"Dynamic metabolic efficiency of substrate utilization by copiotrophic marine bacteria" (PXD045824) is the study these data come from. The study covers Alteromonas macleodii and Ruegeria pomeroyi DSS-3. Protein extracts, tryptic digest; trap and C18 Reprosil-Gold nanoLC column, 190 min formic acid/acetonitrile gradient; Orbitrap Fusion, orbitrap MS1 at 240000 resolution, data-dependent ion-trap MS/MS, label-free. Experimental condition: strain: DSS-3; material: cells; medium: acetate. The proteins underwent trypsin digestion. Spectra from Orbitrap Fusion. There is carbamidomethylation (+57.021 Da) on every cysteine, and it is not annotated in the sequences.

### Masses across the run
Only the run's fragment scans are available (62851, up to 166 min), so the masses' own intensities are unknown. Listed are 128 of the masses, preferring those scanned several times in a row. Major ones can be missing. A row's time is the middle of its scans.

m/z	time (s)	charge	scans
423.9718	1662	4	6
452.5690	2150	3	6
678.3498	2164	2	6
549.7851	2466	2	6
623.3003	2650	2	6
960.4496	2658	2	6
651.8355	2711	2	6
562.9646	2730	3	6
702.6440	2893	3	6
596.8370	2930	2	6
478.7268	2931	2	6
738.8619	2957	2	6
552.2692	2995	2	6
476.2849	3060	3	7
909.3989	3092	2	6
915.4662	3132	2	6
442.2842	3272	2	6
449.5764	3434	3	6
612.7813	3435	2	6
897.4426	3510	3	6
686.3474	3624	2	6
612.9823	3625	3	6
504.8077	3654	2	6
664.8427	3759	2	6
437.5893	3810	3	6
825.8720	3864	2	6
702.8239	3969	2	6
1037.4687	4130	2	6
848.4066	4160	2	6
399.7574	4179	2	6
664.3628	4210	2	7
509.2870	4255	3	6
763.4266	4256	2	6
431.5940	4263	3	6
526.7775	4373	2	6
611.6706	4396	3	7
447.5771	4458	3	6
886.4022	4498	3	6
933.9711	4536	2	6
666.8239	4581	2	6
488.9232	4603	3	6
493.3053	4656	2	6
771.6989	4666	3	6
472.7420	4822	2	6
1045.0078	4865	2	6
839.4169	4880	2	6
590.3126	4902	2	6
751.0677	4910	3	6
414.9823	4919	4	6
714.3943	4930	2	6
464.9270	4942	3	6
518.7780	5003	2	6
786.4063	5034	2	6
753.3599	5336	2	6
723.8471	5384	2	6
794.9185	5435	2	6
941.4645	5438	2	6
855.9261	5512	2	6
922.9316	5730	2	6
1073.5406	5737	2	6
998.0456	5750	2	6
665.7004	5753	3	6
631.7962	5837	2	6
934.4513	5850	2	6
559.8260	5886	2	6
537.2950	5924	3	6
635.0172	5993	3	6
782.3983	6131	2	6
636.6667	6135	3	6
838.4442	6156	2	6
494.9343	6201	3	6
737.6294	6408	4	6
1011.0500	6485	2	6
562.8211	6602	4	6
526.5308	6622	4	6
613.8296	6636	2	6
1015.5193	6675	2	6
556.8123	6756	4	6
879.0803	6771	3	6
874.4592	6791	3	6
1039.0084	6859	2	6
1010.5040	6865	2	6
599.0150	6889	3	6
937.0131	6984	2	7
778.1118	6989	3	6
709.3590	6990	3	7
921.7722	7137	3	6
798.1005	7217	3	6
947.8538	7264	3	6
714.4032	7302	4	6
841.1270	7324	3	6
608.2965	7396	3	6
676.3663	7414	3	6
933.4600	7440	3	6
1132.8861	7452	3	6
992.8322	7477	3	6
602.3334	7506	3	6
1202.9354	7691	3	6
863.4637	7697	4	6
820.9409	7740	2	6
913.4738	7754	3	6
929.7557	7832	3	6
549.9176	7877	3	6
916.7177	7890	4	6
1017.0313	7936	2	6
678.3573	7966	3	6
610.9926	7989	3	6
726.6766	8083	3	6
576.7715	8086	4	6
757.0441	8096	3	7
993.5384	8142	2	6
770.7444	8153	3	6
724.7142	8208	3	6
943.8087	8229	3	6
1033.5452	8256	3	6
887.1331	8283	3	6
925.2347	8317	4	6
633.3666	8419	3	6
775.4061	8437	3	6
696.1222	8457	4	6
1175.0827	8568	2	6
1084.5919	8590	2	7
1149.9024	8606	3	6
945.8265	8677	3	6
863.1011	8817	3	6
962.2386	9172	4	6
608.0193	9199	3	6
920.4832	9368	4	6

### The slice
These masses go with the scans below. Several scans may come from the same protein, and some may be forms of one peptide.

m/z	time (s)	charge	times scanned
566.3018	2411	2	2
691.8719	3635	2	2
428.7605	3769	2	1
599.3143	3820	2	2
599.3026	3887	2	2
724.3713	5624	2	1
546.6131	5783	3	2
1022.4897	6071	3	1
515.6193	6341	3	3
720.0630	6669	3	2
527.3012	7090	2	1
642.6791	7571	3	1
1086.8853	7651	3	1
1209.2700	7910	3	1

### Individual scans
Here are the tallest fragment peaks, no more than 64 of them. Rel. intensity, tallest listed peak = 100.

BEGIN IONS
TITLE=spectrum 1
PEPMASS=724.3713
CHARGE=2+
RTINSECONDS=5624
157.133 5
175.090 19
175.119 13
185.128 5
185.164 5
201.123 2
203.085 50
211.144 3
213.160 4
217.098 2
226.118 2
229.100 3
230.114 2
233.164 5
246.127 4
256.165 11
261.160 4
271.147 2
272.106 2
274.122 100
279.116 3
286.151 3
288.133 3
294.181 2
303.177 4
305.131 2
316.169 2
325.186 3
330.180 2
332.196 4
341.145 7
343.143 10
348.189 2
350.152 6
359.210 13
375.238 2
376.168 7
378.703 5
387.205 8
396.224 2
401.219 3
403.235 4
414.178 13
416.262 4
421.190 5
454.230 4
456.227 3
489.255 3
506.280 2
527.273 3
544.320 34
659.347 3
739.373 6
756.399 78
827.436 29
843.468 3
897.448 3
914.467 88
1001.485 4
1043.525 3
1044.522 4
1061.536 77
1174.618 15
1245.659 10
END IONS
Likeliest peptide: MAALFSAPDQLQR
Confidence: 0.99
Protein: Hydrolase, alpha/beta fold family (SPO1414, Q5LTK0)
Peak annotations: 157.13 internal AL-CO | 175.09 a2 | 175.12 y1 | 185.13 internal AL | 203.09 b2 | 233.16 internal LF-CO | 246.13 a3 | 256.17 internal AAL | 261.16 internal LF | 274.12 b3 | 286.15 y2-NH3 | 303.18 y2 | 330.18 internal LFS-H2O | 332.20 internal ALF | 341.15 internal PDQ | 348.19 internal LFS | 359.21 a4 | 378.70 y6++ | 387.21 b4 | 403.24 internal AALF | 416.26 y3 | 454.23 internal PDQL | 544.32 y4 | 659.35 y5 | 739.37 y6-NH3 | 756.40 y6 | 827.44 y7 | 897.45 y8-NH3 | 914.47 y8 | 1043.53 y9-H2O | 1044.52 y9-H2O isotope | 1061.54 y9 | 1174.62 y10 | 1245.66 y11

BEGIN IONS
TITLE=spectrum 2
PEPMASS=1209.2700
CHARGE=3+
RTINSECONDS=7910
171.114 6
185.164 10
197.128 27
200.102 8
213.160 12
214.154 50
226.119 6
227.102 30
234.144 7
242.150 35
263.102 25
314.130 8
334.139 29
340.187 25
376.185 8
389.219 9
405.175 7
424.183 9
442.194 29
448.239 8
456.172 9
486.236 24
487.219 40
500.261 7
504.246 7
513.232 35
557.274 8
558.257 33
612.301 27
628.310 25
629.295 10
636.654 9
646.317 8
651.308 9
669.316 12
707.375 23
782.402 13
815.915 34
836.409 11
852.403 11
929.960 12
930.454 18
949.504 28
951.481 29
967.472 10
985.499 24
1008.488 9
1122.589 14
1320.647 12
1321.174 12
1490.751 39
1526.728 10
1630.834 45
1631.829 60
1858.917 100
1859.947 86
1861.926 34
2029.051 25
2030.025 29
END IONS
Likeliest peptide: not identified

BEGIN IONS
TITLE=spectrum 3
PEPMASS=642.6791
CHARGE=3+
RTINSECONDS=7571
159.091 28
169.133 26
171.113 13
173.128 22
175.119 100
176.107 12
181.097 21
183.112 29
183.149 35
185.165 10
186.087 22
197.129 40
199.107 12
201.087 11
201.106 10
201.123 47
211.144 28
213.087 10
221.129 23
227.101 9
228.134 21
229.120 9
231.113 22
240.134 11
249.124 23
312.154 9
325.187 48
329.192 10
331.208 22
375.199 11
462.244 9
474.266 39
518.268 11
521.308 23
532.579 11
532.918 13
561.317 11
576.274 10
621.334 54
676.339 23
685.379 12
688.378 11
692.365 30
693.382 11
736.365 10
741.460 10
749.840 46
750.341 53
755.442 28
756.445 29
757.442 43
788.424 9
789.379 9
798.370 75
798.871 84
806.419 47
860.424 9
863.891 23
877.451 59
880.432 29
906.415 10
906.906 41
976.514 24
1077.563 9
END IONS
Likeliest peptide: FTYPLNLTVANAFVAER
Confidence: 0.90
Protein: Ubiquinone biosynthesis hydroxylase, UbiH/UbiF/VisC/COQ6 family (SPO3419, Q5LMZ3)
Peak annotations: 175.12 y1 | 221.13 a2 | 229.12 y4-NH3++ | 231.11 b2-H2O | 249.12 b2 | 325.19 internal PLN | 375.20 y3 | 474.27 y4 | 621.33 y5 | 692.37 y6 | 736.37 b6 | 789.38 y7-NH3 | 806.42 y7 | 860.42 y8-NH3 | 877.45 y8 | 976.51 y9 | 1077.56 y10

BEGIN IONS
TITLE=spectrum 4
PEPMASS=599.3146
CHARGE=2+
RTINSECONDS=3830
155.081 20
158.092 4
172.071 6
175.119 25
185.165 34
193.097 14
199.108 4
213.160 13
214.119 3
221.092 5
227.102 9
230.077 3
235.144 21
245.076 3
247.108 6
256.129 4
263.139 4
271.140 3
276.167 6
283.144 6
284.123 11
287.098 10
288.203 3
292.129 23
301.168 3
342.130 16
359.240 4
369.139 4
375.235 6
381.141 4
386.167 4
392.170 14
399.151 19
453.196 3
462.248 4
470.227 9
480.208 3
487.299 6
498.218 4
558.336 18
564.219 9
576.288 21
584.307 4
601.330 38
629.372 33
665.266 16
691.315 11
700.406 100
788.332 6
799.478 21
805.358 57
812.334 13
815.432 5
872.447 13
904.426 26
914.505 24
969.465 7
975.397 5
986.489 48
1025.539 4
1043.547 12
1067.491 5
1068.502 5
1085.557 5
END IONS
Likeliest peptide: GPEDVAAAQALR
Confidence: 0.99
Protein: L-ornithine N(alpha)-acyltransferase (SPO2489, Q5LQK0)
Peak annotations: 155.08 b2 | 158.09 y1-NH3 | 175.12 y1 | 214.12 internal AAA | 256.13 a3 | 271.14 internal AAQ | 284.12 b3 | 288.20 y2 | 342.13 internal PED | 359.24 y3 | 381.14 b4-H2O | 399.15 b4 | 470.23 a5 | 480.21 b5-H2O | 487.30 y4 | 498.22 b5 | 558.34 y5 | 629.37 y6 | 700.41 y7 | 799.48 y8 | 914.51 y9 | 1025.54 y10-H2O | 1043.55 y10
Apparently also in the isolation window: GAYVNDNWTR/2 at m/z 598.28, with 276.17 y2 | 292.13 b3 | 462.25 y3 | 576.29 y4 | 691.32 y5 | 805.36 y6 | 904.43 y7 | 1067.49 y8

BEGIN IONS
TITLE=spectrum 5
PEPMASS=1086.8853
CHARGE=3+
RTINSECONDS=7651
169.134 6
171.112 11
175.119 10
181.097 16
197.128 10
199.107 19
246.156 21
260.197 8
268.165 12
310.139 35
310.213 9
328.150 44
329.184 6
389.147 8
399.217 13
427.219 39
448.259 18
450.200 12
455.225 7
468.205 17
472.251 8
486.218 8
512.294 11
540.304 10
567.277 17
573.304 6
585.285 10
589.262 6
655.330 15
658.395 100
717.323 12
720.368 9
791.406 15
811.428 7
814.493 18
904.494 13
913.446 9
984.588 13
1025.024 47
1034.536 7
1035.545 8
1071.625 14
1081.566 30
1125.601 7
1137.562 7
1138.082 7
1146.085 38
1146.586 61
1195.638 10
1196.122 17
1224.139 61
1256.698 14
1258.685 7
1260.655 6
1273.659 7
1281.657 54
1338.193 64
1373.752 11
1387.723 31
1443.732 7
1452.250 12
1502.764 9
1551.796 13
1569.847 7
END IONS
Likeliest peptide: LSQMEQPVLVDTGFSGPSEGQSGLGVPLGMLK
Confidence: 0.90
Protein: Uncharacterized protein (SPO1066, Q5LUI8)
Peak annotations: 260.20 y2 | 268.17 internal PLG | 310.21 internal PVL | 329.18 b3 | 389.15 internal QME | 448.26 y4 | 589.26 b5 | 658.40 y6 | 717.32 b6 | 814.49 y8 | 913.45 b8 | 984.59 y10 | 1071.63 y11 | 1125.60 b10 | 1256.70 y13 | 1551.80 y16-H2O | 1569.85 y16
Apparently also in the isolation window: SAPTEVLDGVELPSYRGDIINELAFTPEAR/3 at m/z 1087.22, with 175.12 y1 | 246.16 y2 | 472.25 y4 | 486.22 b5 | 585.29 b6 | 720.37 y6 | 791.41 y7 | 904.49 y8 | 1260.66 y11

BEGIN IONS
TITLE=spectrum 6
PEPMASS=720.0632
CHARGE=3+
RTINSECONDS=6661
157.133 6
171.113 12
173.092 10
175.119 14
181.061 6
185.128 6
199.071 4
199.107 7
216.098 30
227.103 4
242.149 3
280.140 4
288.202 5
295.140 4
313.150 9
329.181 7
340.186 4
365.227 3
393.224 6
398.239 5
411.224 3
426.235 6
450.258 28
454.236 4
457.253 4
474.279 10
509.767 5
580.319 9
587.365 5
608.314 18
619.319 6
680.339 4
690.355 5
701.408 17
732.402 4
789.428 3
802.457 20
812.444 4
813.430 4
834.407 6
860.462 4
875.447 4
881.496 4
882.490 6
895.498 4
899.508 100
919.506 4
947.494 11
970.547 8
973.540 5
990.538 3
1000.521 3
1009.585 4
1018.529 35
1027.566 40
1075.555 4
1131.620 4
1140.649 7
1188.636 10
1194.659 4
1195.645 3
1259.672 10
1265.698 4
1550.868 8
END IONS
Likeliest peptide: SQLAAHPELALGAPTNIWLR
Confidence: 0.99
Protein: Hydrolase, alpha/beta fold family (SPO1414, Q5LTK0)
Peak annotations: 157.13 internal LA-CO | 171.11 internal LG | 175.12 y1 | 185.13 internal LA | 199.07 b2-NH3 | 199.11 internal PT | 216.10 b2 | 227.10 internal PE | 242.15 internal QL | 280.14 internal AAH | 288.20 y2 | 295.14 internal PTN-H2O | 313.15 internal PTN | 329.18 b3 | 340.19 internal PEL | 393.22 internal LAAH | 411.22 internal PELA | 426.24 internal PTNI | 450.26 y7++ | 457.25 y3-NH3 | 474.28 y3 | 509.77 b10++ | 580.32 a6 | 587.37 y4 | 608.31 b6 | 701.41 y5 | 802.46 y6 | 834.41 b8 | 881.50 y7-H2O | 899.51 y7 | 947.49 b9 | 970.55 y8 | 990.54 a10 | 1000.52 b10-H2O | 1018.53 b10 | 1027.57 y9 | 1131.62 b11 | 1140.65 y10 | 1188.64 b12 | 1194.66 y11-NH3 | 1259.67 b13 | 1550.87 y14

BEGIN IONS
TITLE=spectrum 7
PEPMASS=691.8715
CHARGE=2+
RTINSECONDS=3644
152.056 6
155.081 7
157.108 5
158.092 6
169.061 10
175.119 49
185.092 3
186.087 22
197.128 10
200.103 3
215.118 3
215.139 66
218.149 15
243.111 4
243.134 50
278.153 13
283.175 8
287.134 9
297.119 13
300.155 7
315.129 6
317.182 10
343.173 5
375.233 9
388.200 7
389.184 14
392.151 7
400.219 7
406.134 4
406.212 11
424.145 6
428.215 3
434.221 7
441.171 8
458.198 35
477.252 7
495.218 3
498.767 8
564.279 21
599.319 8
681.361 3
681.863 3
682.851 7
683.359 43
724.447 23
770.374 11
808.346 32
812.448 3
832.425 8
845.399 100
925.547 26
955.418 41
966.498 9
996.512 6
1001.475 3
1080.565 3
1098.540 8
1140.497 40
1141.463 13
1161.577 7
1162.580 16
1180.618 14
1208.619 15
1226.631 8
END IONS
Likeliest peptide: RGEDIGAAPVLER
Confidence: 0.99
Protein: Ubiquinone biosynthesis hydroxylase, UbiH/UbiF/VisC/COQ6 family (SPO3419, Q5LMZ3)
Peak annotations: 157.11 y1-H2O | 158.09 y1-NH3 | 175.12 y1 | 200.10 internal GAA | 287.13 y2-NH3 | 343.17 b3 | 400.22 y3-NH3 | 434.22 b9++ | 441.17 b4-NH3 | 458.20 b4 | 683.36 precursor-NH3++ | 770.37 b8 | 812.45 y8 | 925.55 y9 | 966.50 b10 | 1208.62 b12 | 1226.63 y12
Apparently also in the isolation window: LEGQFDESAQMK/2 at m/z 691.82, with 243.13 b2 | 278.15 y2 | 300.16 b3 | 406.21 y3 | 428.22 b4 | 564.28 y5 | 808.35 y7 | 955.42 y8 | 1140.50 y10

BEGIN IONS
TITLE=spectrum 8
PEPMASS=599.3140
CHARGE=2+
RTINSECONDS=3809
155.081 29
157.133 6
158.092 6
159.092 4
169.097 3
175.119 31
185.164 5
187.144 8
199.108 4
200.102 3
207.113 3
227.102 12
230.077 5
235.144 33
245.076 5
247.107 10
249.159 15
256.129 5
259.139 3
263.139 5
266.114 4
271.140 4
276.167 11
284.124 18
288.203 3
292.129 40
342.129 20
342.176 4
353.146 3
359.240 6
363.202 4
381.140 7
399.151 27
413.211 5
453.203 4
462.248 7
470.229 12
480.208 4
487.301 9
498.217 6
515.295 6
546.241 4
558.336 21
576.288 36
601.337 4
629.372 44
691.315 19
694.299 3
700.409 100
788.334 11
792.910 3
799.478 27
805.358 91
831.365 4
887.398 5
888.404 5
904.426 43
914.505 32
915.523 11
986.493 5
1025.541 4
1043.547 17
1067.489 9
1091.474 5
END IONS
The same precursor as scan 4 and at about the same time. Shared peaks include scan 4's y3, y4, y5, y6, y7, y8, y9 and y10.
Likeliest peptide: GPEDVAAAQALR
Confidence: 0.99
Protein: L-ornithine N(alpha)-acyltransferase (SPO2489, Q5LQK0)
Peak annotations: 155.08 b2 | 158.09 y1-NH3 | 175.12 y1 | 199.11 internal PE-CO | 200.10 internal AQ | 227.10 internal PE | 245.08 internal ED | 256.13 a3 | 266.11 b3-H2O | 271.14 internal AAQ | 284.12 b3 | 288.20 y2 | 342.13 internal PED | 342.18 internal AAAQ | 359.24 y3 | 381.14 b4-H2O | 399.15 b4 | 480.21 b5-H2O | 487.30 y4 | 498.22 b5 | 558.34 y5 | 629.37 y6 | 700.41 y7 | 799.48 y8 | 914.51 y9 | 1025.54 y10-H2O | 1043.55 y10
Apparently also in the isolation window: GAYVNDNWTR/2 at m/z 598.28, with 276.17 y2 | 292.13 b3 | 462.25 y3 | 576.29 y4 | 691.32 y5 | 805.36 y6 | 904.43 y7 | 1067.49 y8

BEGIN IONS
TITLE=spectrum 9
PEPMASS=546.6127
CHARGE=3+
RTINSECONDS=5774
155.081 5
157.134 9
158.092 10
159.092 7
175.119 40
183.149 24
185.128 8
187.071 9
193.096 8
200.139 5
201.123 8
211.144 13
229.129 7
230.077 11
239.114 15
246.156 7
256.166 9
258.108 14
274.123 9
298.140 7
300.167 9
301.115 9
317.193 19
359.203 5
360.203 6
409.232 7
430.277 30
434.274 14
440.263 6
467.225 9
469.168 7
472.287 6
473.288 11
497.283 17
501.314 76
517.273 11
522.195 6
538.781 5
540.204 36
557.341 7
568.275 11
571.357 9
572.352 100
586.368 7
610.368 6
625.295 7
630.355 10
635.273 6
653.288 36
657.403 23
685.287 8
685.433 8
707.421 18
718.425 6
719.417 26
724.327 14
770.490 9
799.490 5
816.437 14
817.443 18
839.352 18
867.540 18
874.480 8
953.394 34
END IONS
Likeliest peptide: THDDAIADNLAALAAR
Confidence: 0.99
Protein: Uncharacterized protein (SPO1066, Q5LUI8)
Peak annotations: 157.13 internal AI-CO | 158.09 y1-NH3 | 175.12 y1 | 185.13 internal AI | 187.07 internal DA | 229.13 y2-NH3 | 230.08 internal DN | 239.11 b2 | 246.16 y2 | 256.17 internal AIA | 300.17 y3-NH3 | 301.12 internal ADN | 317.19 y3 | 430.28 y4 | 469.17 b4 | 501.31 y5 | 522.20 b5-H2O | 540.20 b5 | 572.35 y6 | 625.30 a6 | 635.27 b6-H2O | 653.29 b6 | 685.43 y7 | 724.33 b7 | 839.35 b8 | 953.39 b9

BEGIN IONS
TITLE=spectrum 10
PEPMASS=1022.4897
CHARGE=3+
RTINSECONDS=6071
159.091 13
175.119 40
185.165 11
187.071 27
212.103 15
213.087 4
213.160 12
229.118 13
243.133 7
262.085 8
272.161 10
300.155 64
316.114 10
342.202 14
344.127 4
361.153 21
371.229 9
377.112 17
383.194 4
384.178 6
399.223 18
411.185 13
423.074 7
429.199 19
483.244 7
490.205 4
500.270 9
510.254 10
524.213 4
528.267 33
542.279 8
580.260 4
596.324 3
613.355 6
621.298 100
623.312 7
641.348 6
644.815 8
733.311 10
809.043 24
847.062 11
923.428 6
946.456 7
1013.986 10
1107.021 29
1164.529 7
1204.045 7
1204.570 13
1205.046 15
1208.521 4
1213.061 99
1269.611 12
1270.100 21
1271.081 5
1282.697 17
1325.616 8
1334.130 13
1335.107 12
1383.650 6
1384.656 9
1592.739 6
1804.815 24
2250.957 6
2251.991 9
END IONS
Likeliest peptide: GELVEIPDGEHEVLMEAPEVRDPAYDR
Confidence: 0.90
Protein: Hydrolase, alpha/beta fold family (SPO1414, Q5LTK0)
Peak annotations: 175.12 y1 | 185.17 internal LV-CO | 187.07 b2 | 213.09 internal PD | 213.16 internal LV | 229.12 internal VE | 243.13 internal EL | 272.16 a3 | 300.16 b3 | 342.20 internal ELV | 371.23 a4 | 383.19 internal IPDG | 399.22 b4 | 500.27 a5 | 510.25 b5-H2O | 528.27 b5 | 613.36 a6 | 621.30 y5 | 641.35 b6 | 644.82 y11++ | 1013.99 y17++ | 1107.02 y19++ | 1164.53 y20++ | 1204.05 y21-H2O++ | 1213.06 y21++ | 1269.61 y22++ | 1325.62 y23-NH3++ | 1334.13 y23++ | 1383.65 y24++

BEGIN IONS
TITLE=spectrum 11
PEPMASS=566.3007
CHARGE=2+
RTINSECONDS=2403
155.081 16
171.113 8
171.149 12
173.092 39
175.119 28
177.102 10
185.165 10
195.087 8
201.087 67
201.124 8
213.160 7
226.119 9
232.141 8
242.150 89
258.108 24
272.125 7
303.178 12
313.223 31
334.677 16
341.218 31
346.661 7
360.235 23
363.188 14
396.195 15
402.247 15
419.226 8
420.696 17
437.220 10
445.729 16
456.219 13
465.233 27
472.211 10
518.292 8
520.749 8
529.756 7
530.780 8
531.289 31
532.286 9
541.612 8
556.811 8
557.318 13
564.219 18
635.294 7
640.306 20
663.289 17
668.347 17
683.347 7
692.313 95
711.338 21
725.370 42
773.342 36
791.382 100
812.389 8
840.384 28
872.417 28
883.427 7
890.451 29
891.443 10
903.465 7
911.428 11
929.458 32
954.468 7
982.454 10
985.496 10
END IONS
Likeliest peptide: AGLVVGCDGRK
Confidence: 0.99
Protein: Ubiquinone biosynthesis hydroxylase, UbiH/UbiF/VisC/COQ6 family (SPO3419, Q5LMZ3)
Peak annotations: 242.15 b3 | 313.22 a4 | 341.22 b4 | 346.66 y6++ | 360.24 y3 | 396.20 y7++ | 437.22 y8-NH3++ | 445.73 y8++ | 530.78 y10++ | 635.29 y5 | 692.31 y6 | 791.38 y7 | 890.45 y8 | 985.50 b10
Apparently also in the isolation window: AEGFGHEVQR/2 at m/z 565.27, with 175.12 y1 | 201.09 b2 | 258.11 b3 | 303.18 y2 | 402.25 y3 | 531.29 y4 | 668.35 y5 | 725.37 y6 | 929.46 y8

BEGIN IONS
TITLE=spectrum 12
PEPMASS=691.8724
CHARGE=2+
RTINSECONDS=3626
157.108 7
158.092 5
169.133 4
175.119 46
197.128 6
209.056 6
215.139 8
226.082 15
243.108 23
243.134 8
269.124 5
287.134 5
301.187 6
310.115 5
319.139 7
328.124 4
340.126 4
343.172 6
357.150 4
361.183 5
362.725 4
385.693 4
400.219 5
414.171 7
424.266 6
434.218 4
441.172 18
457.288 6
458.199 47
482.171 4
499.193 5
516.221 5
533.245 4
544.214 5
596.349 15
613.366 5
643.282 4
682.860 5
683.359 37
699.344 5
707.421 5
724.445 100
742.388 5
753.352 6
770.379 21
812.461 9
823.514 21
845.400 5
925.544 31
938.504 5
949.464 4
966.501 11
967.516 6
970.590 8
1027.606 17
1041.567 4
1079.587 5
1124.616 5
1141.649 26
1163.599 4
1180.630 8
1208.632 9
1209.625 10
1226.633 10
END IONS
The same precursor as scan 7 and at about the same time. Shared peaks include that scan's b8, b9++, b10, b12, y1, y8, y9 and y12.
Likeliest peptide: RGEDIGAAPVLER
Confidence: 0.99
Protein: Ubiquinone biosynthesis hydroxylase, UbiH/UbiF/VisC/COQ6 family (SPO3419, Q5LMZ3)
Peak annotations: 157.11 y1-H2O | 158.09 y1-NH3 | 169.13 internal PV-CO | 175.12 y1 | 197.13 internal PV | 215.14 internal LE-CO | 243.13 internal LE | 287.13 y2-NH3 | 343.17 b3 | 385.69 b8++ | 400.22 y3-NH3 | 434.22 b9++ | 441.17 b4-NH3 | 458.20 b4 | 613.37 y5 | 682.86 precursor-H2O++ | 683.36 precursor-NH3++ | 699.34 b7 | 742.39 a8 | 753.35 b8-NH3 | 770.38 b8 | 812.46 y8 | 925.54 y9 | 938.50 a10 | 949.46 b10-NH3 | 966.50 b10 | 1079.59 b11 | 1180.63 a12 | 1208.63 b12 | 1209.63 b12 isotope | 1226.63 y12

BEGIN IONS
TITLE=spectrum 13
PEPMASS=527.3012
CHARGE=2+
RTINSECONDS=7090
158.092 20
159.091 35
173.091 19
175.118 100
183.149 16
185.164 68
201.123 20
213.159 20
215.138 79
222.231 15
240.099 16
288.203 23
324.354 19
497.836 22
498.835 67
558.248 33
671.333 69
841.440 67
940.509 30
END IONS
Likeliest peptide: not identified

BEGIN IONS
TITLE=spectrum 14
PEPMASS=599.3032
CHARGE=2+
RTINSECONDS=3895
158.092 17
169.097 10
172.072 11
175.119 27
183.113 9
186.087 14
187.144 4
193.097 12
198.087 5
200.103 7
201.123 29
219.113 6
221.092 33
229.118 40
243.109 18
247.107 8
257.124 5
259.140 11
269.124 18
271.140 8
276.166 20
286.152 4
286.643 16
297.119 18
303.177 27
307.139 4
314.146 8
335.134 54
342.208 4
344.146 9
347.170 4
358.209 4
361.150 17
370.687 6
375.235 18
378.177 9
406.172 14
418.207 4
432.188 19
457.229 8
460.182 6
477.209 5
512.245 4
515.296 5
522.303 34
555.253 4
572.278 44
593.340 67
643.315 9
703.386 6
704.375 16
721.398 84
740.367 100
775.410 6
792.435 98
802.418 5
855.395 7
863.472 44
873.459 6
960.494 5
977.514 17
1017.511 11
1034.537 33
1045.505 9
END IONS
Likeliest peptide: YGNAAQAFVTR
Confidence: 0.99
Protein: Hydrolase, alpha/beta fold family (SPO1414, Q5LTK0)
Peak annotations: 158.09 y1-NH3 | 172.07 internal GN | 175.12 y1 | 183.11 internal VT-H2O | 186.09 internal NA | 193.10 a2 | 200.10 internal AQ | 201.12 internal VT | 219.11 internal AF | 221.09 b2 | 243.11 internal GNA | 257.12 internal NAA | 259.14 y2-NH3 | 271.14 internal AAQ | 276.17 y2 | 307.14 a3 | 314.15 internal GNAA | 335.13 b3 | 347.17 internal QAF | 358.21 y3-NH3 | 375.24 y3 | 378.18 a4 | 406.17 b4 | 460.18 b5-NH3 | 477.21 b5 | 522.30 y4 | 593.34 y5 | 703.39 y6-H2O | 704.38 y6-NH3 | 721.40 y6 | 775.41 y7-NH3 | 792.44 y7 | 863.47 y8 | 960.49 y9-NH3 | 977.51 y9 | 1017.51 y10-NH3 | 1034.54 y10
Apparently also in the isolation window: LDLDPAPGDAGR/2 at m/z 598.80, with 229.12 b2 | 303.18 y3 | 418.21 y4 | 457.23 b4 | 572.28 y6 | 643.32 y7 | 740.37 y8 | 855.40 y9

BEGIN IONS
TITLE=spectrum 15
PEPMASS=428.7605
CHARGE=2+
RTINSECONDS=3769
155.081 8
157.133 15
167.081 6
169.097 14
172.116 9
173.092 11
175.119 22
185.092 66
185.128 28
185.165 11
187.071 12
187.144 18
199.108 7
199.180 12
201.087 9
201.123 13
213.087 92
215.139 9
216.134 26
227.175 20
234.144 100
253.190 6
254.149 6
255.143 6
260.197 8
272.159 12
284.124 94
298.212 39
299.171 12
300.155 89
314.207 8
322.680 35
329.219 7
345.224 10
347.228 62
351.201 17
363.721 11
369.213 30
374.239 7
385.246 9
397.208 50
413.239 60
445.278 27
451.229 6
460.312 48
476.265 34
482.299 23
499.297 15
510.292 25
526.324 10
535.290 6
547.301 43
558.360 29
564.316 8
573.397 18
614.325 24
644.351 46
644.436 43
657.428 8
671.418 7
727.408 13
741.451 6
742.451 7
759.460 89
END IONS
Likeliest peptide: PDAILLSK
Confidence: 0.99
Protein: L-ornithine N(alpha)-acyltransferase (SPO2489, Q5LQK0)
Peak annotations: 157.13 internal AI-CO | 185.09 a2 | 185.13 internal AI | 187.07 internal DA | 199.18 internal IL-CO | 201.12 internal LS | 213.09 b2 | 216.13 y2-H2O | 227.18 internal IL | 234.14 y2 | 284.12 b3 | 298.21 internal AIL | 300.16 internal DAI | 314.21 y6-NH3++ | 329.22 y3-H2O | 347.23 y3 | 369.21 a4 | 397.21 b4 | 413.24 internal DAIL | 460.31 y4 | 482.30 a5 | 510.29 b5 | 573.40 y5 | 644.44 y6 | 741.45 y7-H2O | 759.46 y7

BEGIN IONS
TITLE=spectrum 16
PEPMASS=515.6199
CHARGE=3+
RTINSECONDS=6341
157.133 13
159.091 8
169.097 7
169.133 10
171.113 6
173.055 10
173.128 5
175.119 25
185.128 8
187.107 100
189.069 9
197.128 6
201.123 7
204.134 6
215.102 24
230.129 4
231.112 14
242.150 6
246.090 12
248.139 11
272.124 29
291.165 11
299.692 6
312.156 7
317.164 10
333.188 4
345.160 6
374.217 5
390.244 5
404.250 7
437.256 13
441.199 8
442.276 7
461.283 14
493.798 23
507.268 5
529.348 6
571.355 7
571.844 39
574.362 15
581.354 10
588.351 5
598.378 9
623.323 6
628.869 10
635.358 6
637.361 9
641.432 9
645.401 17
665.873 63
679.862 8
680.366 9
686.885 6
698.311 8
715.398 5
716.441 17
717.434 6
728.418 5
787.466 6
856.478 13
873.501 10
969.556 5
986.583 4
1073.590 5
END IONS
Likeliest peptide: DVGMGVIGAFPGLRR
Confidence: 0.90
Protein: Ubiquinone biosynthesis hydroxylase, UbiH/UbiF/VisC/COQ6 family (SPO3419, Q5LMZ3)
Peak annotations: 171.11 internal IG | 175.12 y1 | 187.11 a2 | 189.07 internal GM | 215.10 b2 | 242.15 internal IGA | 246.09 internal GMG | 272.12 b3 | 299.69 y5++ | 345.16 internal VGMG | 437.26 y8++ | 493.80 y9++ | 571.84 y11++ | 581.35 y5-NH3 | 598.38 y5 | 637.36 y12++ | 665.87 y13++ | 728.42 y6-NH3 | 856.48 y8-NH3 | 873.50 y8 | 969.56 y9-NH3 | 986.58 y9
Apparently also in the isolation window: QFPVDEIAALASRK/3 at m/z 515.62, with 390.24 y3 | 461.28 y4 | 574.36 y5 | 645.40 y6 | 716.44 y7 | 1073.59 y10

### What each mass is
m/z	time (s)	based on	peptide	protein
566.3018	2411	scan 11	AGLVVGCDGRK	Ubiquinone biosynthesis hydroxylase, UbiH/UbiF/VisC/COQ6 family (Q5LMZ3)
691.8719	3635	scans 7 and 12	RGEDIGAAPVLER	Ubiquinone biosynthesis hydroxylase, UbiH/UbiF/VisC/COQ6 family (Q5LMZ3)
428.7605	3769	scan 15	PDAILLSK	L-ornithine N(alpha)-acyltransferase (Q5LQK0)
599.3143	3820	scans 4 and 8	GPEDVAAAQALR	L-ornithine N(alpha)-acyltransferase (Q5LQK0)
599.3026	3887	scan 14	YGNAAQAFVTR	Hydrolase, alpha/beta fold family (Q5LTK0)
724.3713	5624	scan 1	MAALFSAPDQLQR	Hydrolase, alpha/beta fold family (Q5LTK0)
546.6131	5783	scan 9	THDDAIADNLAALAAR	Uncharacterized protein (Q5LUI8)
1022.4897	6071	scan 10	GELVEIPDGEHEVLMEAPEVRDPAYDR	Hydrolase, alpha/beta fold family (Q5LTK0)
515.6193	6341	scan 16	DVGMGVIGAFPGLRR	Ubiquinone biosynthesis hydroxylase, UbiH/UbiF/VisC/COQ6 family (Q5LMZ3)
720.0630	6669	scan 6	SQLAAHPELALGAPTNIWLR	Hydrolase, alpha/beta fold family (Q5LTK0)
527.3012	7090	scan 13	unassigned	-
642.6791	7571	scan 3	FTYPLNLTVANAFVAER	Ubiquinone biosynthesis hydroxylase, UbiH/UbiF/VisC/COQ6 family (Q5LMZ3)
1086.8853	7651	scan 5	LSQMEQPVLVDTGFSGPSEGQSGLGVPLGMLK	Uncharacterized protein (Q5LUI8)
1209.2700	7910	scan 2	unassigned	-

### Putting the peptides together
- Scans 1, 6, 10 and 14: 4 peptides of Hydrolase, alpha/beta fold family (SPO1414, Q5LTK0). These scans cover residues 60-70, 215-234 and 279-318 of its 320 residues.
- Scans 3, 7, 11, 12 and 16: 4 peptides of Ubiquinone biosynthesis hydroxylase, UbiH/UbiF/VisC/COQ6 family (SPO3419, Q5LMZ3). These scans cover residues 173-183, 282-298, 337-349 and 384-398 of its 420 residues.
- Scans 4, 8 and 15: 2 peptides of L-ornithine N(alpha)-acyltransferase (SPO2489, Q5LQK0). These scans cover residues 19-26 and 36-47 of its 263 residues.
- Scans 5 and 9: 2 peptides of Uncharacterized protein (SPO1066, Q5LUI8). These scans cover residues 2-17 and 110-141 of its 262 residues.